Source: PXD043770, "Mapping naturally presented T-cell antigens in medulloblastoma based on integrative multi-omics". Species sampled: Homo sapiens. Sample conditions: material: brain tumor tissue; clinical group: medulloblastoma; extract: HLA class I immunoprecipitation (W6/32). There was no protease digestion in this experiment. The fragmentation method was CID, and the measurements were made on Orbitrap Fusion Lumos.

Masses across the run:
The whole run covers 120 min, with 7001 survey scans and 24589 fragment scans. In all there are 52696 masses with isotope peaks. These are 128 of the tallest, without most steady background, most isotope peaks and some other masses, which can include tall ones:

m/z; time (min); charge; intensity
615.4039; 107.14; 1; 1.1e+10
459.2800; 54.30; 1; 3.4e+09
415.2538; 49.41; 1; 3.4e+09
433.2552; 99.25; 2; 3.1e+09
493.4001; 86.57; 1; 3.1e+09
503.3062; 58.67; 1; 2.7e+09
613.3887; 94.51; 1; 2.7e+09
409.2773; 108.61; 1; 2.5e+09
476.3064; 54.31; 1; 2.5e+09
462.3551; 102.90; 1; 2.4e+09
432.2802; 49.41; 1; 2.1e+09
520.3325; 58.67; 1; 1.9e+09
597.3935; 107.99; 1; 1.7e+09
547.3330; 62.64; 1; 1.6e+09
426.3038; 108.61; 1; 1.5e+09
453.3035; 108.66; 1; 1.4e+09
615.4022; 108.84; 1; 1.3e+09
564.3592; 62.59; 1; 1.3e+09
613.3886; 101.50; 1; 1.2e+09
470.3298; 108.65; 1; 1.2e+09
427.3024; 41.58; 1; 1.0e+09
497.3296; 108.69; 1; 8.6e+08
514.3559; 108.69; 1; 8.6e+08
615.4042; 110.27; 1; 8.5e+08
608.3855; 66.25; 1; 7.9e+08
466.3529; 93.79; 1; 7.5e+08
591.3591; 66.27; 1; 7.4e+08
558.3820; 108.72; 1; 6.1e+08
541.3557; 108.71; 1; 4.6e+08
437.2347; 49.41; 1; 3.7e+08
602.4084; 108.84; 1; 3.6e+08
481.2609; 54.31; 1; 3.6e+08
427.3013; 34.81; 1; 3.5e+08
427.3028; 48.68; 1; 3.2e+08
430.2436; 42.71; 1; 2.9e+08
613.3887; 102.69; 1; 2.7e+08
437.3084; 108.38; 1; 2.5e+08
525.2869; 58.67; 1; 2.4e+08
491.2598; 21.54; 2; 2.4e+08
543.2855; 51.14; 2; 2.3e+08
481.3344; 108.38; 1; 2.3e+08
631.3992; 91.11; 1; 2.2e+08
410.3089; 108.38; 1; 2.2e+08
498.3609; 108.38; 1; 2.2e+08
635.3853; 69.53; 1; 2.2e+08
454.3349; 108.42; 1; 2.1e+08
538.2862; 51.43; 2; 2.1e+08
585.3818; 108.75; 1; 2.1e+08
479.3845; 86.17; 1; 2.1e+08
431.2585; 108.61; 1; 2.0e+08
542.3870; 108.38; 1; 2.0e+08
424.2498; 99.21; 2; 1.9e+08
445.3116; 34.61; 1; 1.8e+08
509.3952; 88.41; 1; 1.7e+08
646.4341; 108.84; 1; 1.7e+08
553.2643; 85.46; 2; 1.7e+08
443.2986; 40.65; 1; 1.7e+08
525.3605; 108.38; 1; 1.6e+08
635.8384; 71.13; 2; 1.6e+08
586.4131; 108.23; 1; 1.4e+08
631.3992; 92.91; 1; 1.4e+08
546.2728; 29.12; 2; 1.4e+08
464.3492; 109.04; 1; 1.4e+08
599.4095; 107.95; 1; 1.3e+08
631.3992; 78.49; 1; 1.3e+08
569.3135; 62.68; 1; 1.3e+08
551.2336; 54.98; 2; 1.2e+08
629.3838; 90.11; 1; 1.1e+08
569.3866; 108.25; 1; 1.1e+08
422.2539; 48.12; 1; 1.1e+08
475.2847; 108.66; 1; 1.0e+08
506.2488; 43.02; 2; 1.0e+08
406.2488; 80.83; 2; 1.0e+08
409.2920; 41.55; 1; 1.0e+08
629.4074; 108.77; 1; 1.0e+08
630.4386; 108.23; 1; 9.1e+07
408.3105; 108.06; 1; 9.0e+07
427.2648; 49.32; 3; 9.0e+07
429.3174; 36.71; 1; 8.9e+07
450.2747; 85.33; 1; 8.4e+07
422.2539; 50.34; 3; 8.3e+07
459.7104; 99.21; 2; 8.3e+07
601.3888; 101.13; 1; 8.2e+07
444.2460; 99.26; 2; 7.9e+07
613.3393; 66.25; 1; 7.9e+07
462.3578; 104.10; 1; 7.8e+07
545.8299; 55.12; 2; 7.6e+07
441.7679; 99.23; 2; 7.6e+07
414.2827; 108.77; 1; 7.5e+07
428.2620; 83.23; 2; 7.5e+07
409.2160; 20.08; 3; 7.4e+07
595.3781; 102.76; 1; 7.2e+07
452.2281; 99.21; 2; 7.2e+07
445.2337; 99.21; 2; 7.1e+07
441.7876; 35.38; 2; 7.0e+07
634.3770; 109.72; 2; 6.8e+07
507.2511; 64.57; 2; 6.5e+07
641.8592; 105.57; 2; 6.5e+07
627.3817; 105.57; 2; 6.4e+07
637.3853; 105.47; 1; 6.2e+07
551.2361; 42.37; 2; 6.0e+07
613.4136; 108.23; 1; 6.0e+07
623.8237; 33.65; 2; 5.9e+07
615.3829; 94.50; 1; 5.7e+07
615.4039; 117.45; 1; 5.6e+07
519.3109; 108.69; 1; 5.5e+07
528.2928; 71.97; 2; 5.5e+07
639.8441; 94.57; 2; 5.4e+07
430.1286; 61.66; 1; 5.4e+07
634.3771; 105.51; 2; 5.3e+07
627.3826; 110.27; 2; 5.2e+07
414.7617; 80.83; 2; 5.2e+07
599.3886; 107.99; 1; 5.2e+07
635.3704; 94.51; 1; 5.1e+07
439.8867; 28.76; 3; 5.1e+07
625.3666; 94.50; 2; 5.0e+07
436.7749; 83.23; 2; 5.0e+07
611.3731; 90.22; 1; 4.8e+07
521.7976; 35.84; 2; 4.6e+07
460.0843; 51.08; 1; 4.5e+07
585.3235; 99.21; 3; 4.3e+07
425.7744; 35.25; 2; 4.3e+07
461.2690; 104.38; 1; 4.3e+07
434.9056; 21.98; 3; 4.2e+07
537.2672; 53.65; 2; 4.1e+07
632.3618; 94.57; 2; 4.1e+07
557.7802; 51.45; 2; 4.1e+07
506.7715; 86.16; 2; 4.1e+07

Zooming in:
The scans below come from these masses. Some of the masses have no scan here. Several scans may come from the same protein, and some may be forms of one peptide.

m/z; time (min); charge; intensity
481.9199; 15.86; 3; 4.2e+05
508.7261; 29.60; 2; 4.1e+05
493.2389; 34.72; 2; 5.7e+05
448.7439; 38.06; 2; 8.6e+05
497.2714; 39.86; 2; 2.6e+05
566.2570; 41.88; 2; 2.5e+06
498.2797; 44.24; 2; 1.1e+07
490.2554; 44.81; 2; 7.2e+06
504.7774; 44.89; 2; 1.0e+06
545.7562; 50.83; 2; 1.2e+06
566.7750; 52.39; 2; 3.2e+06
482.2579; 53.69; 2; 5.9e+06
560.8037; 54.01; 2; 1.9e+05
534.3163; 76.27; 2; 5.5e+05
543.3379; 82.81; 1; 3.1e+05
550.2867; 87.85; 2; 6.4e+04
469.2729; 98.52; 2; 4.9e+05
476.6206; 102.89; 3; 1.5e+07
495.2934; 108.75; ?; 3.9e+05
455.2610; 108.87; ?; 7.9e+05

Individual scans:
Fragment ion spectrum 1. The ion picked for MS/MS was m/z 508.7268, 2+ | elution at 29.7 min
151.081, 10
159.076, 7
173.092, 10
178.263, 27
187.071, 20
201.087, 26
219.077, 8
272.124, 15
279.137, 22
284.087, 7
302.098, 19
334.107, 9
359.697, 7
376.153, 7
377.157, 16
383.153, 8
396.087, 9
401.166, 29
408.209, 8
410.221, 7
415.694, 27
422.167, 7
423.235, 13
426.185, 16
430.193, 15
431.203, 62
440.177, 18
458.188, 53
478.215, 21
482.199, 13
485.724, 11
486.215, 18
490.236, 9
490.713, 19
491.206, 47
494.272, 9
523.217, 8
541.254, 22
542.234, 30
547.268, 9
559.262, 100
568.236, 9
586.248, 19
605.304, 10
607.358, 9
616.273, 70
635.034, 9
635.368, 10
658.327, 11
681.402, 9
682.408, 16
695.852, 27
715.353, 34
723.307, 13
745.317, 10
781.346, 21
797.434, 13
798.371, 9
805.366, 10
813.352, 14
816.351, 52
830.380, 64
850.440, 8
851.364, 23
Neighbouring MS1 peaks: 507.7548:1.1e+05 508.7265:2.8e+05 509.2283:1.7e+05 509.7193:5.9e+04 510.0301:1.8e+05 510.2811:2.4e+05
Putative peptide: GEDGVQHQF
Confidence: high
Close rivals: -
Ion assignments:
151.081, 10 "none"
159.076, 7 "a2"
173.092, 10 "none"
178.263, 27 "none"
187.071, 20 "b2"
201.087, 26 "none"
219.077, 8 "none"
272.124, 15 "none"
279.137, 22 "none"
284.087, 7 "b3-H2O"
302.098, 19 "b3"
334.107, 9 "none"
359.697, 7 "none"
376.153, 7 "none"
377.157, 16 "none"
383.153, 8 "none"
396.087, 9 "none"
401.166, 29 "none"
408.209, 8 "none"
410.221, 7 "none"
415.694, 27 "y7 2+"
422.167, 7 "none"
423.235, 13 "none"
426.185, 16 "b8 2+"
430.193, 15 "a5"
431.203, 62 "y3"
440.177, 18 "b5-H2O"
458.188, 53 "b5"
478.215, 21 "none"
482.199, 13 "none"
485.724, 11 "none"
486.215, 18 "none"
490.236, 9 "none"
490.713, 19 "none"
491.206, 47 "none"
494.272, 9 "none"
523.217, 8 "none"
541.254, 22 "y4-H2O"
542.234, 30 "y4-NH3"
547.268, 9 "none"
559.262, 100 "y4"
568.236, 9 "b6-H2O"
586.248, 19 "b6"
605.304, 10 "none"
607.358, 9 "none"
616.273, 70 "none"
635.034, 9 "none"
635.368, 10 "none"
658.327, 11 "y5"
681.402, 9 "none"
682.408, 16 "none"
695.852, 27 "none"
715.353, 34 "y6"
723.307, 13 "b7"
745.317, 10 "none"
781.346, 21 "none"
797.434, 13 "none"
798.371, 9 "none"
805.366, 10 "none"
813.352, 14 "y7-NH3"
816.351, 52 "none"
830.380, 64 "y7"
850.440, 8 "none"
851.364, 23 "b8"
Likely also present: AEAEPEHSF, 2+, precursor 508.72. Ions: b2 at 201.087, b3 at 272.124, b4 at 401.166, y5 at 616.273, y6 at 745.317, y7 at 816.351

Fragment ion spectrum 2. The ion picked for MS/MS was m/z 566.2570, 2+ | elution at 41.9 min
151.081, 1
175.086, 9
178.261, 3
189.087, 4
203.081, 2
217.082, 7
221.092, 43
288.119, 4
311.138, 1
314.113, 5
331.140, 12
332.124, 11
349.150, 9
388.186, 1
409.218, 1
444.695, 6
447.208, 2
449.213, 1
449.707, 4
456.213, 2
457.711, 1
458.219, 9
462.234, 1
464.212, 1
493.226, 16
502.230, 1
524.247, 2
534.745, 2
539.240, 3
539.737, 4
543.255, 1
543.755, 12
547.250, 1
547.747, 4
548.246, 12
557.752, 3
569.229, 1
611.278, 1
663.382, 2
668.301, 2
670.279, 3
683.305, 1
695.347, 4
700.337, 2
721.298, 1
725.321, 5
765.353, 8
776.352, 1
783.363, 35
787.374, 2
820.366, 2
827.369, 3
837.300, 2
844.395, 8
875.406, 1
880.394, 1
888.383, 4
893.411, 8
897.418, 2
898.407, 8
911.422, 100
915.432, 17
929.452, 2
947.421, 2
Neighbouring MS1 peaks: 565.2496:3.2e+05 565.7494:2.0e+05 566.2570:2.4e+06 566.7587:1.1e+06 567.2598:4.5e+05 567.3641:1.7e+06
Putative peptide: not identified
Several fragments fit a peptide of similar m/z: EIYGGSDSRF, 2+, precursor 565.76. Ions: y3 at 409.218, y4 at 524.247, y5 at 611.278, y6 at 668.301, y7 at 725.321, y8 at 888.383

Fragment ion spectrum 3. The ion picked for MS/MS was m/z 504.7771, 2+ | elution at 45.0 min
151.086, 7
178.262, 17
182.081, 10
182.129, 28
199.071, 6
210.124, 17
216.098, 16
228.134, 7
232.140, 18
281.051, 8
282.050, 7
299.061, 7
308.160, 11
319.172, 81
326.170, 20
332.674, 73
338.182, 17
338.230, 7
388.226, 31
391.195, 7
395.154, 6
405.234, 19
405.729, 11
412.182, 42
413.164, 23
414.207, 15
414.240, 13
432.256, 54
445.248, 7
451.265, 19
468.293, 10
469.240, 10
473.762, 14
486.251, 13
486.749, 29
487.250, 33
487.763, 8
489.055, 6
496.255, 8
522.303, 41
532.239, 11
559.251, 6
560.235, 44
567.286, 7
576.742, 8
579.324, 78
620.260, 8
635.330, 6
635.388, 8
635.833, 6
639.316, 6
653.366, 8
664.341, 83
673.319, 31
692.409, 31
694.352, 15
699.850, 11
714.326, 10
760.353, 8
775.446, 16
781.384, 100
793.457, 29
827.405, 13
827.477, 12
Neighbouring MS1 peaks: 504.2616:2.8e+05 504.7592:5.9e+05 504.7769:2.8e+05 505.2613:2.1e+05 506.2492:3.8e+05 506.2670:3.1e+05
Putative peptide: TNTGLALRY
Confidence: high
Close rivals: -
Ion assignments:
151.086, 7 "none"
178.262, 17 "none"
182.081, 10 "y1"
182.129, 28 "none"
199.071, 6 "b2-NH3"
210.124, 17 "none"
216.098, 16 "b2"
228.134, 7 "none"
232.140, 18 "none"
281.051, 8 "none"
282.050, 7 "none"
299.061, 7 "none"
308.160, 11 "none"
319.172, 81 "none"
326.170, 20 "none"
332.674, 73 "none"
338.182, 17 "y2"
338.230, 7 "none"
388.226, 31 "y7-H2O 2+"
391.195, 7 "none"
395.154, 6 "none"
405.234, 19 "b8-H2O 2+"
405.729, 11 "b8-NH3 2+"
412.182, 42 "none"
413.164, 23 "none"
414.207, 15 "none"
414.240, 13 "b8 2+"
432.256, 54 "none"
445.248, 7 "y8-H2O 2+"
451.265, 19 "y3"
468.293, 10 "none"
469.240, 10 "b5-H2O"
473.762, 14 "none"
486.251, 13 "none"
486.749, 29 "none"
487.250, 33 "b5"
487.763, 8 "none"
489.055, 6 "none"
496.255, 8 "none"
522.303, 41 "y4"
532.239, 11 "none"
559.251, 6 "none"
560.235, 44 "none"
567.286, 7 "none"
576.742, 8 "none"
579.324, 78 "none"
620.260, 8 "none"
635.330, 6 "none"
635.388, 8 "y5"
635.833, 6 "none"
639.316, 6 "none"
653.366, 8 "b7-H2O"
664.341, 83 "none"
673.319, 31 "none"
692.409, 31 "y6"
694.352, 15 "none"
699.850, 11 "none"
714.326, 10 "none"
760.353, 8 "none"
775.446, 16 "y7-H2O"
781.384, 100 "none"
793.457, 29 "y7"
827.405, 13 "none"
827.477, 12 "b8"

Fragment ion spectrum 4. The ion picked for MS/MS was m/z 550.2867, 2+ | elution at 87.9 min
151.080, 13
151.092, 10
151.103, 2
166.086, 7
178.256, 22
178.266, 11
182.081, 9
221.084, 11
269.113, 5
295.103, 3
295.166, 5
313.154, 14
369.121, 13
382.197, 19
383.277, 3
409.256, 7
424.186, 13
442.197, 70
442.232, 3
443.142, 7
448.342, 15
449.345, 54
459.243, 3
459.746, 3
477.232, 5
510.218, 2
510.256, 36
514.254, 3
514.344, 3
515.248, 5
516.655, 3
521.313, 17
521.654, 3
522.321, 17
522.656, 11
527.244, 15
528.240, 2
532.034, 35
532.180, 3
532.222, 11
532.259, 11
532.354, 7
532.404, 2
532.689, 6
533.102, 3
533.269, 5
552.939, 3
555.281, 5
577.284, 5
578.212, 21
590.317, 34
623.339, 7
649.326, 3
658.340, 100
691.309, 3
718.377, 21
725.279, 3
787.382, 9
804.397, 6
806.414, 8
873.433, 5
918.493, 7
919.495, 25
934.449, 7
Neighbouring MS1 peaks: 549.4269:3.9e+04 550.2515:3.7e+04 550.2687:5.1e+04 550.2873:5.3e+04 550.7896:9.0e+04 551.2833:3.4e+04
Putative peptide: SFELLQLSY
Confidence: high
Close rivals: -
Ion assignments:
151.080, 13 "none"
151.092, 10 "none"
151.103, 2 "none"
166.086, 7 "none"
178.256, 22 "none"
178.266, 11 "none"
182.081, 9 "y1"
221.084, 11 "none"
269.113, 5 "y2"
295.103, 3 "none"
295.166, 5 "none"
313.154, 14 "none"
369.121, 13 "none"
382.197, 19 "y3"
383.277, 3 "none"
409.256, 7 "none"
424.186, 13 "none"
442.197, 70 "none"
442.232, 3 "none"
443.142, 7 "none"
448.342, 15 "none"
449.345, 54 "none"
459.243, 3 "none"
459.746, 3 "none"
477.232, 5 "b4"
510.218, 2 "none"
510.256, 36 "y4"
514.254, 3 "none"
514.344, 3 "none"
515.248, 5 "none"
516.655, 3 "none"
521.313, 17 "none"
521.654, 3 "none"
522.321, 17 "none"
522.656, 11 "none"
527.244, 15 "none"
528.240, 2 "none"
532.034, 35 "none"
532.180, 3 "none"
532.222, 11 "none"
532.259, 11 "none"
532.354, 7 "none"
532.404, 2 "none"
532.689, 6 "none"
533.102, 3 "none"
533.269, 5 "none"
552.939, 3 "none"
555.281, 5 "none"
577.284, 5 "none"
578.212, 21 "none"
590.317, 34 "b5"
623.339, 7 "y5"
649.326, 3 "none"
658.340, 100 "none"
691.309, 3 "none"
718.377, 21 "b6"
725.279, 3 "none"
787.382, 9 "none"
804.397, 6 "none"
806.414, 8 "none"
873.433, 5 "none"
918.493, 7 "b8"
919.495, 25 "none"
934.449, 7 "none"

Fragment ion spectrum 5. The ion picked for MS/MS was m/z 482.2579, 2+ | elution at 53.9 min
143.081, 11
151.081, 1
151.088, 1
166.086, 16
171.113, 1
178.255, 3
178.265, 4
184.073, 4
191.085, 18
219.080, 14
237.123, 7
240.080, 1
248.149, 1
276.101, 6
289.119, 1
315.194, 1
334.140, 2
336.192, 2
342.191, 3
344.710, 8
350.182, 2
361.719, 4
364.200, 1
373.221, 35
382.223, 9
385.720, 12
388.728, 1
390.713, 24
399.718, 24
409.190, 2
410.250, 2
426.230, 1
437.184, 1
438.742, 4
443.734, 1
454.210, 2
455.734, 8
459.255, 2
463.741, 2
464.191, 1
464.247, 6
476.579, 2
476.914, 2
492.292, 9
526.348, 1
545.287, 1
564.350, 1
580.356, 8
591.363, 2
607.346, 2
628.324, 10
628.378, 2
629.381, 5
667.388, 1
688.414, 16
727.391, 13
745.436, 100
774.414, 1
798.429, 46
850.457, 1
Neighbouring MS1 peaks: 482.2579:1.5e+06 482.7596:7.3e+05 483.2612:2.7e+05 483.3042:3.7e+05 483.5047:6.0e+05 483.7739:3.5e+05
Putative peptide: SMGPVRVAF
Confidence: high
Close rivals: -
Ion assignments:
143.081, 11 "none"
151.081, 1 "none"
151.088, 1 "none"
166.086, 16 "y1"
171.113, 1 "internal VA"
178.255, 3 "none"
178.265, 4 "none"
184.073, 4 "none"
191.085, 18 "a2"
219.080, 14 "b2"
237.123, 7 "y2"
240.080, 1 "none"
248.149, 1 "none"
276.101, 6 "b3"
289.119, 1 "none"
315.194, 1 "none"
334.140, 2 "none"
336.192, 2 "y3"
342.191, 3 "none"
344.710, 8 "y6 2+"
350.182, 2 "none"
361.719, 4 "none"
364.200, 1 "b7 2+"
373.221, 35 "y7 2+"
382.223, 9 "none"
385.720, 12 "none"
388.728, 1 "none"
390.713, 24 "b8-H2O 2+"
399.718, 24 "b8 2+"
409.190, 2 "none"
410.250, 2 "internal GPVR"
426.230, 1 "none"
437.184, 1 "none"
438.742, 4 "y8 2+"
443.734, 1 "none"
454.210, 2 "b5-H2O"
455.734, 8 "none"
459.255, 2 "none"
463.741, 2 "none"
464.191, 1 "none"
464.247, 6 "none"
476.579, 2 "none"
476.914, 2 "none"
492.292, 9 "y4"
526.348, 1 "none"
545.287, 1 "none"
564.350, 1 "none"
580.356, 8 "none"
591.363, 2 "y5"
607.346, 2 "none"
628.324, 10 "b6"
628.378, 2 "none"
629.381, 5 "none"
667.388, 1 "none"
688.414, 16 "y6"
727.391, 13 "b7"
745.436, 100 "y7"
774.414, 1 "none"
798.429, 46 "b8"
850.457, 1 "none"

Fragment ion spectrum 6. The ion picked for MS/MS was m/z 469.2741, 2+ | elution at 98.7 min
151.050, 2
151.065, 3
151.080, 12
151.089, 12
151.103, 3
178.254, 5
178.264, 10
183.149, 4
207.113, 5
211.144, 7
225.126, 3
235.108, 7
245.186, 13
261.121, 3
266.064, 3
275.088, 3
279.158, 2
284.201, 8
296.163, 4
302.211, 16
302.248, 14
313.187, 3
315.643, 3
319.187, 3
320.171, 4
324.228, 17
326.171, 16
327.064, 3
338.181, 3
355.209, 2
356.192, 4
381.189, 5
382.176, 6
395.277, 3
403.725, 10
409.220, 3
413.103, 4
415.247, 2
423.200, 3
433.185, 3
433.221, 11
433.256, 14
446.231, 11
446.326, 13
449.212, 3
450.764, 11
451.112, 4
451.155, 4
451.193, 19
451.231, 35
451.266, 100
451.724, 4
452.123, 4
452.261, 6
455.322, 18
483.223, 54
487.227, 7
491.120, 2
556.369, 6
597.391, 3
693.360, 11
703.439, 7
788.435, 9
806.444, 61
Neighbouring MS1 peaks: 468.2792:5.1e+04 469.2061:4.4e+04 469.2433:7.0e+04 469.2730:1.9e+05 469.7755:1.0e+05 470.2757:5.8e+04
Putative peptide: SFFTPLLL
Confidence: high
Close rivals: -
Ion assignments:
151.050, 2 "none"
151.065, 3 "none"
151.080, 12 "none"
151.089, 12 "none"
151.103, 3 "none"
178.254, 5 "none"
178.264, 10 "none"
183.149, 4 "none"
207.113, 5 "a2"
211.144, 7 "none"
225.126, 3 "none"
235.108, 7 "b2"
245.186, 13 "y2"
261.121, 3 "none"
266.064, 3 "none"
275.088, 3 "none"
279.158, 2 "none"
284.201, 8 "none"
296.163, 4 "none"
302.211, 16 "none"
302.248, 14 "none"
313.187, 3 "none"
315.643, 3 "none"
319.187, 3 "none"
320.171, 4 "none"
324.228, 17 "internal PLL"
326.171, 16 "none"
327.064, 3 "none"
338.181, 3 "none"
355.209, 2 "none"
356.192, 4 "none"
381.189, 5 "none"
382.176, 6 "b3"
395.277, 3 "none"
403.725, 10 "none"
409.220, 3 "none"
413.103, 4 "none"
415.247, 2 "none"
423.200, 3 "none"
433.185, 3 "none"
433.221, 11 "none"
433.256, 14 "none"
446.231, 11 "none"
446.326, 13 "none"
449.212, 3 "none"
450.764, 11 "none"
451.112, 4 "none"
451.155, 4 "none"
451.193, 19 "none"
451.231, 35 "none"
451.266, 100 "none"
451.724, 4 "none"
452.123, 4 "none"
452.261, 6 "none"
455.322, 18 "y4"
483.223, 54 "b4"
487.227, 7 "none"
491.120, 2 "none"
556.369, 6 "y5"
597.391, 3 "none"
693.360, 11 "b6"
703.439, 7 "y6"
788.435, 9 "b7-H2O"
806.444, 61 "b7"

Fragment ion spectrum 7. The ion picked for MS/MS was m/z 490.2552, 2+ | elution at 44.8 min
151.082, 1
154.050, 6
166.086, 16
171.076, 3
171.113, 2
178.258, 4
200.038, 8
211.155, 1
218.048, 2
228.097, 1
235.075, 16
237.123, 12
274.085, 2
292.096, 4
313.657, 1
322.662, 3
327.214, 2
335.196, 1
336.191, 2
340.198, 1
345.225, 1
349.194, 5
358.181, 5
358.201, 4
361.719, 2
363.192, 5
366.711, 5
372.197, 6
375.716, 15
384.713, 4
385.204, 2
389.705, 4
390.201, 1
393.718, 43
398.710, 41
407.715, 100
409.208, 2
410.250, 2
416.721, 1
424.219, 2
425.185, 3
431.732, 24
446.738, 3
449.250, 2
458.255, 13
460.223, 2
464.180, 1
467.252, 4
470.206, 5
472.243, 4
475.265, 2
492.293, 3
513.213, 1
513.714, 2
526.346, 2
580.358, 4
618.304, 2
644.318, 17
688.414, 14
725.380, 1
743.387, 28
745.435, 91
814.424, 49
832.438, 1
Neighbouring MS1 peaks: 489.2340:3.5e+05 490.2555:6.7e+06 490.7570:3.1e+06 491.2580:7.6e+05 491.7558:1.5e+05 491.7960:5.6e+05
Compared with scan 5, this peptide measures about 15.99 Da heavier. The peaks in common include that scan's y1, y2, y3, y4, y6 and y7. Moved by the same mass, divided by the ion's charge: scan 5's b2 to 235.075, b3 to 292.096, b6 to 644.318, b7 to 743.387, b7 2+ to 372.197.
Putative peptide: SM(ox)GPVRVAF
Confidence: high
Close rivals: -
Ion assignments:
151.082, 1 "none"
154.050, 6 "none"
166.086, 16 "y1"
171.076, 3 "b2-CH4SO"
171.113, 2 "internal VA"
178.258, 4 "none"
200.038, 8 "none"
211.155, 1 "none"
218.048, 2 "none"
228.097, 1 "b3-CH4SO"
235.075, 16 "b2"
237.123, 12 "y2"
274.085, 2 "b3-H2O"
292.096, 4 "b3"
313.657, 1 "b6-H2O 2+"
322.662, 3 "b6 2+"
327.214, 2 "internal RVA"
335.196, 1 "none"
336.191, 2 "y3"
340.198, 1 "none"
345.225, 1 "none"
349.194, 5 "none"
358.181, 5 "none"
358.201, 4 "none"
361.719, 2 "none"
363.192, 5 "b7-H2O 2+"
366.711, 5 "none"
372.197, 6 "b7 2+"
375.716, 15 "none"
384.713, 4 "none"
385.204, 2 "none"
389.705, 4 "none"
390.201, 1 "none"
393.718, 43 "none"
398.710, 41 "b8-H2O 2+"
407.715, 100 "b8 2+"
409.208, 2 "none"
410.250, 2 "internal GPVR"
416.721, 1 "none"
424.219, 2 "b5-CH4SO"
425.185, 3 "none"
431.732, 24 "none"
446.738, 3 "y8 2+"
449.250, 2 "none"
458.255, 13 "prec-CH4SO 2+"
460.223, 2 "none"
464.180, 1 "none"
467.252, 4 "none"
470.206, 5 "b5-H2O"
472.243, 4 "none"
475.265, 2 "y4-NH3"
492.293, 3 "y4"
513.213, 1 "none"
513.714, 2 "none"
526.346, 2 "none"
580.358, 4 "none"
618.304, 2 "none"
644.318, 17 "b6"
688.414, 14 "y6"
725.380, 1 "b7-H2O"
743.387, 28 "b7"
745.435, 91 "y7"
814.424, 49 "b8"
832.438, 1 "none"

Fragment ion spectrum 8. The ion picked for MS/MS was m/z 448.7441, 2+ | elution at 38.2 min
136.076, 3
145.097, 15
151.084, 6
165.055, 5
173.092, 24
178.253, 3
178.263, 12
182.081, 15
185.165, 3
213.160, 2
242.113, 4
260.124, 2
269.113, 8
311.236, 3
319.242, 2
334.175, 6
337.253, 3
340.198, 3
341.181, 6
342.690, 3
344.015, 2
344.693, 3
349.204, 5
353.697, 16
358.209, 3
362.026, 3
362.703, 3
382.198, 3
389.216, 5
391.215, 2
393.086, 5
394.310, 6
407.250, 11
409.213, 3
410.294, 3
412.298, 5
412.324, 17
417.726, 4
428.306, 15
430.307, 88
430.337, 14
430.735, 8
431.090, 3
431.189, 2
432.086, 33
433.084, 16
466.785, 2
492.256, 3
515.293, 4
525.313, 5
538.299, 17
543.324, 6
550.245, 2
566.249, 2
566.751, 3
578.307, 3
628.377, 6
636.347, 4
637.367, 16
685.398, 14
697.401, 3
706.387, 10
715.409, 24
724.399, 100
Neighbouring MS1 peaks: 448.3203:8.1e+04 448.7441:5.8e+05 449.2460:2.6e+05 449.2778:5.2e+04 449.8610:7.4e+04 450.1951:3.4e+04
Putative peptide: TASVRLSY
Confidence: high
Close rivals: -
Ion assignments:
136.076, 3 "immonium Y"
145.097, 15 "a2"
151.084, 6 "none"
165.055, 5 "none"
173.092, 24 "b2"
178.253, 3 "none"
178.263, 12 "none"
182.081, 15 "y1"
185.165, 3 "none"
213.160, 2 "none"
242.113, 4 "b3-H2O"
260.124, 2 "b3"
269.113, 8 "y2"
311.236, 3 "none"
319.242, 2 "none"
334.175, 6 "none"
337.253, 3 "none"
340.198, 3 "none"
341.181, 6 "b4-H2O"
342.690, 3 "none"
344.015, 2 "none"
344.693, 3 "none"
349.204, 5 "b7-H2O 2+"
353.697, 16 "y6-H2O 2+"
358.209, 3 "b7 2+"
362.026, 3 "none"
362.703, 3 "y6 2+"
382.198, 3 "y3"
389.216, 5 "y7-H2O 2+"
391.215, 2 "none"
393.086, 5 "none"
394.310, 6 "none"
407.250, 11 "none"
409.213, 3 "none"
410.294, 3 "none"
412.298, 5 "none"
412.324, 17 "none"
417.726, 4 "none"
428.306, 15 "none"
430.307, 88 "none"
430.337, 14 "none"
430.735, 8 "none"
431.090, 3 "none"
431.189, 2 "none"
432.086, 33 "none"
433.084, 16 "none"
466.785, 2 "none"
492.256, 3 "none"
515.293, 4 "b5"
525.313, 5 "none"
538.299, 17 "y4"
543.324, 6 "none"
550.245, 2 "none"
566.249, 2 "none"
566.751, 3 "none"
578.307, 3 "none"
628.377, 6 "b6"
636.347, 4 "none"
637.367, 16 "y5"
685.398, 14 "none"
697.401, 3 "b7-H2O"
706.387, 10 "y6-H2O"
715.409, 24 "b7"
724.399, 100 "y6"

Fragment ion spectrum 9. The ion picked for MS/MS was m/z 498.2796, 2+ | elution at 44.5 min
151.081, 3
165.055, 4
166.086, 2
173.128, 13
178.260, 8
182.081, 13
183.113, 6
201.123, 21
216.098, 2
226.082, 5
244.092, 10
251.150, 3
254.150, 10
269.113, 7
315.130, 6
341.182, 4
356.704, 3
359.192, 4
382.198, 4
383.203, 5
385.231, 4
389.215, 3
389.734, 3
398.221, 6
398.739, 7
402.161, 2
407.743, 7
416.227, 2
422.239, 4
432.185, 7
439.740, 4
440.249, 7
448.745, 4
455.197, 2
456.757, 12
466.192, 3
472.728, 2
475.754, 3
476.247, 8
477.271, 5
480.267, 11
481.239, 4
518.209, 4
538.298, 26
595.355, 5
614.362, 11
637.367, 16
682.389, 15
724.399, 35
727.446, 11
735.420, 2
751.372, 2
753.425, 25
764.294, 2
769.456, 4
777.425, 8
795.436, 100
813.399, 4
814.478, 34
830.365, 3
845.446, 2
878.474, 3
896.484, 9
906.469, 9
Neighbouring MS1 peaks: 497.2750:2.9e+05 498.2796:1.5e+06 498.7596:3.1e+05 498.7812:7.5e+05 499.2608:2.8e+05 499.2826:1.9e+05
Compared with scan 8, the neutral mass is about 99.07 Da heavier. Recurring here: scan 8's y1, y2, y3, y4, y5 and y6. Moved by the same mass, divided by the ion's charge: that scan's b3 to 359.192 (b4 here), b5 to 614.362 (b6 here), b6 to 727.446 (b7 here), b7 to 814.478 (b8 here), b7 2+ to 407.743 (b8 2+ here).
Putative peptide: VTASVRLSY
Confidence: high
Close rivals: -
Ion assignments:
151.081, 3 "none"
165.055, 4 "none"
166.086, 2 "none"
173.128, 13 "a2"
178.260, 8 "none"
182.081, 13 "y1"
183.113, 6 "b2-H2O"
201.123, 21 "b2"
216.098, 2 "none"
226.082, 5 "none"
244.092, 10 "none"
251.150, 3 "none"
254.150, 10 "b3-H2O"
269.113, 7 "y2"
315.130, 6 "none"
341.182, 4 "b4-H2O"
356.704, 3 "none"
359.192, 4 "b4"
382.198, 4 "y3"
383.203, 5 "none"
385.231, 4 "none"
389.215, 3 "y7-H2O 2+"
389.734, 3 "none"
398.221, 6 "y7 2+"
398.739, 7 "b8-H2O 2+"
402.161, 2 "none"
407.743, 7 "b8 2+"
416.227, 2 "none"
422.239, 4 "none"
432.185, 7 "none"
439.740, 4 "y8-H2O 2+"
440.249, 7 "b5-H2O"
448.745, 4 "y8 2+"
455.197, 2 "none"
456.757, 12 "none"
466.192, 3 "none"
472.728, 2 "none"
475.754, 3 "none"
476.247, 8 "none"
477.271, 5 "none"
480.267, 11 "none"
481.239, 4 "none"
518.209, 4 "none"
538.298, 26 "y4"
595.355, 5 "none"
614.362, 11 "b6"
637.367, 16 "y5"
682.389, 15 "none"
724.399, 35 "y6"
727.446, 11 "b7"
735.420, 2 "none"
751.372, 2 "none"
753.425, 25 "none"
764.294, 2 "none"
769.456, 4 "none"
777.425, 8 "y7-H2O"
795.436, 100 "y7"
813.399, 4 "none"
814.478, 34 "b8"
830.365, 3 "none"
845.446, 2 "none"
878.474, 3 "y8-H2O"
896.484, 9 "y8"
906.469, 9 "none"
Likely also present: NEASVLHNL, 2+, precursor 498.76. Ions: b2 at 244.092, b3 at 315.130, y3 at 383.203, b4 at 402.161, y5 at 595.355, y6 at 682.389, b7 at 751.372, y7 at 753.425

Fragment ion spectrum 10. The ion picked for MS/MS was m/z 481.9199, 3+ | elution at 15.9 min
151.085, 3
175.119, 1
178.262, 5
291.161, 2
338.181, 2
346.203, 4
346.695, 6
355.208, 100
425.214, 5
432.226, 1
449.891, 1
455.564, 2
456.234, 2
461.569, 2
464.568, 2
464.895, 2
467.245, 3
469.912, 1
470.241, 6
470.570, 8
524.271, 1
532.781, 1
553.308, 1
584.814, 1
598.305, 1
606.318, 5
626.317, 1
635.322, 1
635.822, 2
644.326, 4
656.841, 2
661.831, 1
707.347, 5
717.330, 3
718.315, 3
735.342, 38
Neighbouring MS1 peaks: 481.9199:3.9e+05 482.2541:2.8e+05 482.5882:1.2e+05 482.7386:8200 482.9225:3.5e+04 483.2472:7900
Putative peptide: NTFRSEKRYSR
Confidence: fairly high
Close rivals: -
Ion assignments:
151.085, 3 "none"
175.119, 1 "y1"
178.262, 5 "none"
291.161, 2 "y4 2+"
338.181, 2 "none"
346.203, 4 "y5-H2O 2+"
346.695, 6 "y5-NH3 2+"
355.208, 100 "y5 2+"
425.214, 5 "y3"
432.226, 1 "b7 2+"
449.891, 1 "none"
455.564, 2 "none"
456.234, 2 "none"
461.569, 2 "none"
464.568, 2 "none"
464.895, 2 "none"
467.245, 3 "none"
469.912, 1 "none"
470.241, 6 "none"
470.570, 8 "none"
524.271, 1 "none"
532.781, 1 "y8-NH3 2+"
553.308, 1 "none"
584.814, 1 "none"
598.305, 1 "none"
606.318, 5 "y9-NH3 2+"
626.317, 1 "b10-H2O 2+"
635.322, 1 "b10 2+"
635.822, 2 "b10 2+ isotope"
644.326, 4 "none"
656.841, 2 "y10-NH3 2+"
661.831, 1 "none"
707.347, 5 "a6"
717.330, 3 "b6-H2O"
718.315, 3 "b6-NH3"
735.342, 38 "b6"

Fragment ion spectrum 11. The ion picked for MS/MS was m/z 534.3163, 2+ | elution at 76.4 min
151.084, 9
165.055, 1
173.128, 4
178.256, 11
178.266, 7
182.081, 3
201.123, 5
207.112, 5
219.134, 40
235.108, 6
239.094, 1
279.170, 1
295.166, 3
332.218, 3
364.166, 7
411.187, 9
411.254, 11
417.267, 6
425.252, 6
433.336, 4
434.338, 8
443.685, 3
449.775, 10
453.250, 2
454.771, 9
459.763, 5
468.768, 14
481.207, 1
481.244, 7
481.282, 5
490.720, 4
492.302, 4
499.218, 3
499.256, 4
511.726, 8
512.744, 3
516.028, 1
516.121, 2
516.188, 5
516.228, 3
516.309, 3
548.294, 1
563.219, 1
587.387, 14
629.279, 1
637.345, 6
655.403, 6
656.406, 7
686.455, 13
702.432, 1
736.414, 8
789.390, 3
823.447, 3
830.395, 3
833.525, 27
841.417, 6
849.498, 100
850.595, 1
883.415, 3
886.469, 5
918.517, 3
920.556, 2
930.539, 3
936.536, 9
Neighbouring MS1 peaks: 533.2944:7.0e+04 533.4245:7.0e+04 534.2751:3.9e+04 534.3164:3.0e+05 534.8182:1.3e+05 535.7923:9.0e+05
Putative peptide: FSFVRVISL
Confidence: high
Close rivals: -
Ion assignments:
151.084, 9 "none"
165.055, 1 "none"
173.128, 4 "none"
178.256, 11 "none"
178.266, 7 "none"
182.081, 3 "none"
201.123, 5 "y2-H2O"
207.112, 5 "a2"
219.134, 40 "y2"
235.108, 6 "b2"
239.094, 1 "none"
279.170, 1 "none"
295.166, 3 "none"
332.218, 3 "y3"
364.166, 7 "b3-H2O"
411.187, 9 "none"
411.254, 11 "none"
417.267, 6 "y7 2+"
425.252, 6 "b7 2+"
433.336, 4 "none"
434.338, 8 "none"
443.685, 3 "none"
449.775, 10 "none"
453.250, 2 "a4"
454.771, 9 "none"
459.763, 5 "b8-H2O 2+"
468.768, 14 "b8 2+"
481.207, 1 "none"
481.244, 7 "b4"
481.282, 5 "none"
490.720, 4 "none"
492.302, 4 "none"
499.218, 3 "none"
499.256, 4 "none"
511.726, 8 "none"
512.744, 3 "none"
516.028, 1 "none"
516.121, 2 "none"
516.188, 5 "none"
516.228, 3 "none"
516.309, 3 "none"
548.294, 1 "none"
563.219, 1 "none"
587.387, 14 "y5"
629.279, 1 "none"
637.345, 6 "b5"
655.403, 6 "none"
656.406, 7 "none"
686.455, 13 "y6"
702.432, 1 "none"
736.414, 8 "b6"
789.390, 3 "none"
823.447, 3 "none"
830.395, 3 "none"
833.525, 27 "y7"
841.417, 6 "none"
849.498, 100 "b7"
850.595, 1 "none"
883.415, 3 "none"
886.469, 5 "none"
918.517, 3 "b8-H2O"
920.556, 2 "y8"
930.539, 3 "none"
936.536, 9 "b8"

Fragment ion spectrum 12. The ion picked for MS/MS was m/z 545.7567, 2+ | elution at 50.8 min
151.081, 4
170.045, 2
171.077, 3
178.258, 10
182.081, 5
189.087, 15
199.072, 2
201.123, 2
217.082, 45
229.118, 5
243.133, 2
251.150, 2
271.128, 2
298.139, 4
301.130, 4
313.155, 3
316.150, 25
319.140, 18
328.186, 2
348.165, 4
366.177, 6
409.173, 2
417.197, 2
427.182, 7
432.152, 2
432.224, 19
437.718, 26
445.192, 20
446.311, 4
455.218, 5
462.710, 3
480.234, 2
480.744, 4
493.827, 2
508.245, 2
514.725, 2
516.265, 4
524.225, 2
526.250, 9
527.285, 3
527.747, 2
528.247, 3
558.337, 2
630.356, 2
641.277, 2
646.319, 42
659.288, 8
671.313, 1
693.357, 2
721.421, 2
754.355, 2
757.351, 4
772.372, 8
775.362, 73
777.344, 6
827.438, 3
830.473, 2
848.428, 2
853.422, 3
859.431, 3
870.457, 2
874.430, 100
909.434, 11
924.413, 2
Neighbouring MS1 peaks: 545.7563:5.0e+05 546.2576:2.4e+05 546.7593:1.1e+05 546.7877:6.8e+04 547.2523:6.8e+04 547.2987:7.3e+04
Putative peptide: SEVEVDIHY
Confidence: high
Close rivals: -
Ion assignments:
151.081, 4 "none"
170.045, 2 "none"
171.077, 3 "none"
178.258, 10 "none"
182.081, 5 "y1"
189.087, 15 "a2"
199.072, 2 "b2-H2O"
201.123, 2 "internal EV-CO"
217.082, 45 "b2"
229.118, 5 "internal EV"
243.133, 2 "none"
251.150, 2 "internal IH"
271.128, 2 "none"
298.139, 4 "b3-H2O"
301.130, 4 "y2-H2O"
313.155, 3 "none"
316.150, 25 "b3"
319.140, 18 "y2"
328.186, 2 "internal VEV"
348.165, 4 "none"
366.177, 6 "internal DIH"
409.173, 2 "none"
417.197, 2 "a4"
427.182, 7 "b4-H2O"
432.152, 2 "none"
432.224, 19 "y3"
437.718, 26 "y7 2+"
445.192, 20 "b4"
446.311, 4 "none"
455.218, 5 "b8 2+"
462.710, 3 "none"
480.234, 2 "none"
480.744, 4 "none"
493.827, 2 "none"
508.245, 2 "none"
514.725, 2 "none"
516.265, 4 "none"
524.225, 2 "none"
526.250, 9 "b5-H2O"
527.285, 3 "none"
527.747, 2 "none"
528.247, 3 "none"
558.337, 2 "none"
630.356, 2 "none"
641.277, 2 "b6-H2O"
646.319, 42 "y5"
659.288, 8 "b6"
671.313, 1 "none"
693.357, 2 "none"
721.421, 2 "none"
754.355, 2 "b7-H2O"
757.351, 4 "y6-H2O"
772.372, 8 "b7"
775.362, 73 "y6"
777.344, 6 "none"
827.438, 3 "none"
830.473, 2 "none"
848.428, 2 "none"
853.422, 3 "none"
859.431, 3 "none"
870.457, 2 "none"
874.430, 100 "y7"
909.434, 11 "b8"
924.413, 2 "none"

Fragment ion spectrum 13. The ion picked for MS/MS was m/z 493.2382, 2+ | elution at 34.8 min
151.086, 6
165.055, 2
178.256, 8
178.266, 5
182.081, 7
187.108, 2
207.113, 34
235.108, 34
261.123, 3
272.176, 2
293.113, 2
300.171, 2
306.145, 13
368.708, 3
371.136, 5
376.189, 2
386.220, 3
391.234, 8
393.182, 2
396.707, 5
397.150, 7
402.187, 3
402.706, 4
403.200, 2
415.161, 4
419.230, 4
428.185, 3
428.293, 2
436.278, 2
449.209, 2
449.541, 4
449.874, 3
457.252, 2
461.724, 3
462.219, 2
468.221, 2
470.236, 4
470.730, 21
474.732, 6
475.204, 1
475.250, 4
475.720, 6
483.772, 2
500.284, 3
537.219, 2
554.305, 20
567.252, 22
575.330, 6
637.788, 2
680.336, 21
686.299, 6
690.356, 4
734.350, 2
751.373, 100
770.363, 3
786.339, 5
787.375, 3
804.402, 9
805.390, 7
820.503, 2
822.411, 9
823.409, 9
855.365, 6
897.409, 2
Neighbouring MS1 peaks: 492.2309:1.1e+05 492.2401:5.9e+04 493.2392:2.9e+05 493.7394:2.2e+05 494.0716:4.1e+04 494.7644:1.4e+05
Putative peptide: YAAIRDNY
Confidence: fairly high
Close rivals: -
Ion assignments:
151.086, 6 "none"
165.055, 2 "none"
178.256, 8 "none"
178.266, 5 "none"
182.081, 7 "y1"
187.108, 2 "none"
207.113, 34 "a2"
235.108, 34 "b2"
261.123, 3 "none"
272.176, 2 "none"
293.113, 2 "none"
300.171, 2 "none"
306.145, 13 "b3"
368.708, 3 "none"
371.136, 5 "none"
376.189, 2 "y6 2+"
386.220, 3 "none"
391.234, 8 "a4"
393.182, 2 "none"
396.707, 5 "none"
397.150, 7 "none"
402.187, 3 "none"
402.706, 4 "b7 2+"
403.200, 2 "y7-NH3 2+"
415.161, 4 "none"
419.230, 4 "b4"
428.185, 3 "none"
428.293, 2 "none"
436.278, 2 "none"
449.209, 2 "none"
449.541, 4 "none"
449.874, 3 "none"
457.252, 2 "none"
461.724, 3 "none"
462.219, 2 "none"
468.221, 2 "none"
470.236, 4 "none"
470.730, 21 "none"
474.732, 6 "none"
475.204, 1 "none"
475.250, 4 "none"
475.720, 6 "none"
483.772, 2 "none"
500.284, 3 "none"
537.219, 2 "none"
554.305, 20 "none"
567.252, 22 "y4"
575.330, 6 "b5"
637.788, 2 "none"
680.336, 21 "y5"
686.299, 6 "none"
690.356, 4 "b6"
734.350, 2 "y6-NH3"
751.373, 100 "y6"
770.363, 3 "none"
786.339, 5 "none"
787.375, 3 "b7-NH3"
804.402, 9 "b7"
805.390, 7 "y7-NH3"
820.503, 2 "none"
822.411, 9 "y7"
823.409, 9 "y7 isotope"
855.365, 6 "none"
897.409, 2 "none"

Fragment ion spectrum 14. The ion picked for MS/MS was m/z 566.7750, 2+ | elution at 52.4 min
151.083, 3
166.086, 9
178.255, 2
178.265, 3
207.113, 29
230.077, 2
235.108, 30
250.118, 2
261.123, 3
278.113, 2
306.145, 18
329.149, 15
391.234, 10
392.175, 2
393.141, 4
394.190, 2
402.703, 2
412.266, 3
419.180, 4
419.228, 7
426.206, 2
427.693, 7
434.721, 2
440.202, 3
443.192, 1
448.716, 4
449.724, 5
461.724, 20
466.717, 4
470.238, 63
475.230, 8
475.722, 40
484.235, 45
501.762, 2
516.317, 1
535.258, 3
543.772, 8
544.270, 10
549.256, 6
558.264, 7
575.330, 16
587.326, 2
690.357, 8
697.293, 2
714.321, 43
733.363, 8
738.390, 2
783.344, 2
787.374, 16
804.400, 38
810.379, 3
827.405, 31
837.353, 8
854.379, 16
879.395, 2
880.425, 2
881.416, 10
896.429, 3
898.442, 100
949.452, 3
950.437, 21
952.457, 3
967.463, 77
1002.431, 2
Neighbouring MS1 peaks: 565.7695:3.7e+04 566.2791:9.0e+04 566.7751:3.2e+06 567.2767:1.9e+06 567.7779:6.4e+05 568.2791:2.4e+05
Compared with scan 13, the neutral mass is about 147.07 Da heavier. The peaks in common include that scan's b2, b3, b4, b5, b6, b7 and b7 2+. Shifted by that mass, divided by the ion's charge: that scan's y1 to 329.149 (y2 here), y4 to 714.321 (y5 here), y5 to 827.405 (y6 here), y6 to 898.442 (y7 here), y6 2+ to 449.724 (y7 2+ here).
Putative peptide: YAAIRDNYF
Confidence: high
Close rivals: -
Ion assignments:
151.083, 3 "none"
166.086, 9 "y1"
178.255, 2 "none"
178.265, 3 "none"
207.113, 29 "a2"
230.077, 2 "internal DN"
235.108, 30 "b2"
250.118, 2 "internal NY-CO"
261.123, 3 "none"
278.113, 2 "internal NY"
306.145, 18 "b3"
329.149, 15 "y2"
391.234, 10 "a4"
392.175, 2 "none"
393.141, 4 "internal DNY"
394.190, 2 "b7-NH3 2+"
402.703, 2 "b7 2+"
412.266, 3 "internal AAIR"
419.180, 4 "none"
419.228, 7 "b4"
426.206, 2 "none"
427.693, 7 "none"
434.721, 2 "none"
440.202, 3 "none"
443.192, 1 "y3"
448.716, 4 "none"
449.724, 5 "y7 2+"
461.724, 20 "none"
466.717, 4 "none"
470.238, 63 "none"
475.230, 8 "b8-H2O 2+"
475.722, 40 "b8-NH3 2+"
484.235, 45 "b8 2+"
501.762, 2 "none"
516.317, 1 "none"
535.258, 3 "none"
543.772, 8 "none"
544.270, 10 "none"
549.256, 6 "none"
558.264, 7 "prec-NH3 2+"
575.330, 16 "b5"
587.326, 2 "none"
690.357, 8 "b6"
697.293, 2 "y5-NH3"
714.321, 43 "y5"
733.363, 8 "none"
738.390, 2 "none"
783.344, 2 "none"
787.374, 16 "b7-NH3"
804.400, 38 "b7"
810.379, 3 "y6-NH3"
827.405, 31 "y6"
837.353, 8 "none"
854.379, 16 "none"
879.395, 2 "none"
880.425, 2 "y7-H2O"
881.416, 10 "y7-NH3"
896.429, 3 "none"
898.442, 100 "y7"
949.452, 3 "b8-H2O"
950.437, 21 "b8-NH3"
952.457, 3 "y8-NH3"
967.463, 77 "b8"
1002.431, 2 "none"

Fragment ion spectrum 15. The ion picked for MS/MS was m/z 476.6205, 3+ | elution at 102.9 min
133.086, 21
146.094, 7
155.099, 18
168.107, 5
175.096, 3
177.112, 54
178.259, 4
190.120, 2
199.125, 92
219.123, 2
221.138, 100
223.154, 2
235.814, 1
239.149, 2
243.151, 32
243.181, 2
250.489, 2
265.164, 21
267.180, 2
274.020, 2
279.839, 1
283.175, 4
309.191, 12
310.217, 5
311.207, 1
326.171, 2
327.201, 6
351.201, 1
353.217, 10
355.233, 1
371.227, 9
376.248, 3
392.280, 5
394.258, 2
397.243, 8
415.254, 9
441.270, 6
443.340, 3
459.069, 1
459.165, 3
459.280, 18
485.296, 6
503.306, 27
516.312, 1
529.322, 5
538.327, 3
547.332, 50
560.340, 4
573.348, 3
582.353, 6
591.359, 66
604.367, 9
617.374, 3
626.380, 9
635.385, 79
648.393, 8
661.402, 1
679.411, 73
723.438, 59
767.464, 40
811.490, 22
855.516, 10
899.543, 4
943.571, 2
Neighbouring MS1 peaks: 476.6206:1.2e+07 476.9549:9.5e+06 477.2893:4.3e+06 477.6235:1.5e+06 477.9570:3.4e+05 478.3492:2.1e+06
Putative peptide: VVLEEKLTLKQQ
Confidence: low
Close rivals: -
Ion assignments:
133.086, 21 "none"
146.094, 7 "none"
155.099, 18 "none"
168.107, 5 "none"
175.096, 3 "none"
177.112, 54 "none"
178.259, 4 "none"
190.120, 2 "none"
199.125, 92 "none"
219.123, 2 "none"
221.138, 100 "none"
223.154, 2 "none"
235.814, 1 "none"
239.149, 2 "none"
243.151, 32 "none"
243.181, 2 "none"
250.489, 2 "none"
265.164, 21 "none"
267.180, 2 "none"
274.020, 2 "none"
279.839, 1 "none"
283.175, 4 "none"
309.191, 12 "none"
310.217, 5 "none"
311.207, 1 "none"
326.171, 2 "none"
327.201, 6 "none"
351.201, 1 "none"
353.217, 10 "none"
355.233, 1 "none"
371.227, 9 "none"
376.248, 3 "none"
392.280, 5 "none"
394.258, 2 "none"
397.243, 8 "b7-H2O 2+"
415.254, 9 "none"
441.270, 6 "b4"
443.340, 3 "none"
459.069, 1 "none"
459.165, 3 "none"
459.280, 18 "none"
485.296, 6 "none"
503.306, 27 "none"
516.312, 1 "y4"
529.322, 5 "none"
538.327, 3 "none"
547.332, 50 "none"
560.340, 4 "none"
573.348, 3 "none"
582.353, 6 "none"
591.359, 66 "none"
604.367, 9 "none"
617.374, 3 "none"
626.380, 9 "none"
635.385, 79 "none"
648.393, 8 "none"
661.402, 1 "none"
679.411, 73 "none"
723.438, 59 "none"
767.464, 40 "none"
811.490, 22 "b7"
855.516, 10 "none"
899.543, 4 "none"
943.571, 2 "none"

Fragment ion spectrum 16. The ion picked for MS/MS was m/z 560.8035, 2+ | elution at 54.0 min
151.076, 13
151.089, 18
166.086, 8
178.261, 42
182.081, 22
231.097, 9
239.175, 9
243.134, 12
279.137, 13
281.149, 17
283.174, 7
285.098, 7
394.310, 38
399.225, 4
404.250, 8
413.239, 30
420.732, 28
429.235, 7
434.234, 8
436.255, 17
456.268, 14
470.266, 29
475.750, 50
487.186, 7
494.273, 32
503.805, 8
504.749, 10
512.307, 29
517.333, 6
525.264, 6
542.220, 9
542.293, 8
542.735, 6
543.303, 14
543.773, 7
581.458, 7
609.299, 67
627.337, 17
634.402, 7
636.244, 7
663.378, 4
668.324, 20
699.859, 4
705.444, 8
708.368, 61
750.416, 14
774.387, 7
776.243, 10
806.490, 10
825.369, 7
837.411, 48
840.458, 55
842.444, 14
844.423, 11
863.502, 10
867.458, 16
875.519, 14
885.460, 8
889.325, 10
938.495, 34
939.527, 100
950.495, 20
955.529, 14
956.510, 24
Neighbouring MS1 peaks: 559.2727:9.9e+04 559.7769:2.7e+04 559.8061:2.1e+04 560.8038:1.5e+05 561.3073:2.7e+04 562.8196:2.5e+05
Putative peptide: VAIEVDGRVY
Confidence: high
Close rivals: -
Ion assignments:
151.076, 13 "none"
151.089, 18 "none"
166.086, 8 "none"
178.261, 42 "none"
182.081, 22 "y1"
231.097, 9 "none"
239.175, 9 "none"
243.134, 12 "internal IE"
279.137, 13 "none"
281.149, 17 "y2"
283.174, 7 "none"
285.098, 7 "none"
394.310, 38 "none"
399.225, 4 "none"
404.250, 8 "none"
413.239, 30 "b4"
420.732, 28 "b8 2+"
429.235, 7 "none"
434.234, 8 "none"
436.255, 17 "none"
456.268, 14 "none"
470.266, 29 "b9 2+"
475.750, 50 "y8 2+"
487.186, 7 "none"
494.273, 32 "y4"
503.805, 8 "none"
504.749, 10 "none"
512.307, 29 "b5"
517.333, 6 "none"
525.264, 6 "none"
542.220, 9 "none"
542.293, 8 "none"
542.735, 6 "none"
543.303, 14 "none"
543.773, 7 "none"
581.458, 7 "none"
609.299, 67 "y5"
627.337, 17 "b6"
634.402, 7 "none"
636.244, 7 "none"
663.378, 4 "none"
668.324, 20 "none"
699.859, 4 "none"
705.444, 8 "none"
708.368, 61 "y6"
750.416, 14 "none"
774.387, 7 "none"
776.243, 10 "none"
806.490, 10 "none"
825.369, 7 "none"
837.411, 48 "y7"
840.458, 55 "b8"
842.444, 14 "none"
844.423, 11 "none"
863.502, 10 "none"
867.458, 16 "none"
875.519, 14 "none"
885.460, 8 "none"
889.325, 10 "none"
938.495, 34 "none"
939.527, 100 "b9"
950.495, 20 "y8"
955.529, 14 "none"
956.510, 24 "none"
Likely also present: EEISNLKAAF, 2+, precursor 561.30. Ions: y1 at 166.086, y4 at 436.255, y6 at 663.378, y7 at 750.416, y8 at 863.502, b9 at 956.510

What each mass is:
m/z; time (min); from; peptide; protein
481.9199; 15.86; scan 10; NTFRSEKRYSR; TBCB
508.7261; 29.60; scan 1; GEDGVQHQF; VWF
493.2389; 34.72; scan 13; YAAIRDNY; RALA (or a close relative)
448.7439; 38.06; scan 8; TASVRLSY; VWF
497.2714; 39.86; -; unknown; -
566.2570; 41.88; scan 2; unknown; -
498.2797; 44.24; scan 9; VTASVRLSY; VWF
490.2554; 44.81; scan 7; SM(ox)GPVRVAF; CCN2
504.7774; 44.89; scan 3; TNTGLALRY; VWF
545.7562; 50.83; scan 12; SEVEVDIHY; VWF
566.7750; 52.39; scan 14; YAAIRDNYF; RALA (or a close relative)
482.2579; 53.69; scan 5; SMGPVRVAF; CCN2
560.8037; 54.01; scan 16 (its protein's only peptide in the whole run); VAIEVDGRVY; SULF2 (rests on one peptide)
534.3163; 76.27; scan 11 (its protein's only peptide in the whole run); FSFVRVISL; ALG8 (rests on one peptide)
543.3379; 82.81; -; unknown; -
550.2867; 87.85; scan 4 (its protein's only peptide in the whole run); SFELLQLSY; HAUS3 (rests on one peptide)
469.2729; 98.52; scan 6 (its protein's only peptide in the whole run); SFFTPLLL; TMEM128 (rests on one peptide)
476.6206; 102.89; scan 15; VVLEEKLTLKQQ (only a guess); BICD1, if the peptide is right
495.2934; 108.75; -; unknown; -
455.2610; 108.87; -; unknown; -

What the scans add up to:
- Scans 1, 3, 8, 9 and 12: 5 peptides of von Willebrand factor (VWF, P04275). These scans cover residues 486-494, 1576-1584, 2259-2267 and 2741-2749 of its 2813 residues.
- Scans 13 and 14: 2 peptides of Ras-related protein Ral-A (RALA, P11233). These scans cover residues 75-83 of its 206 residues. Each could also come from a close relative.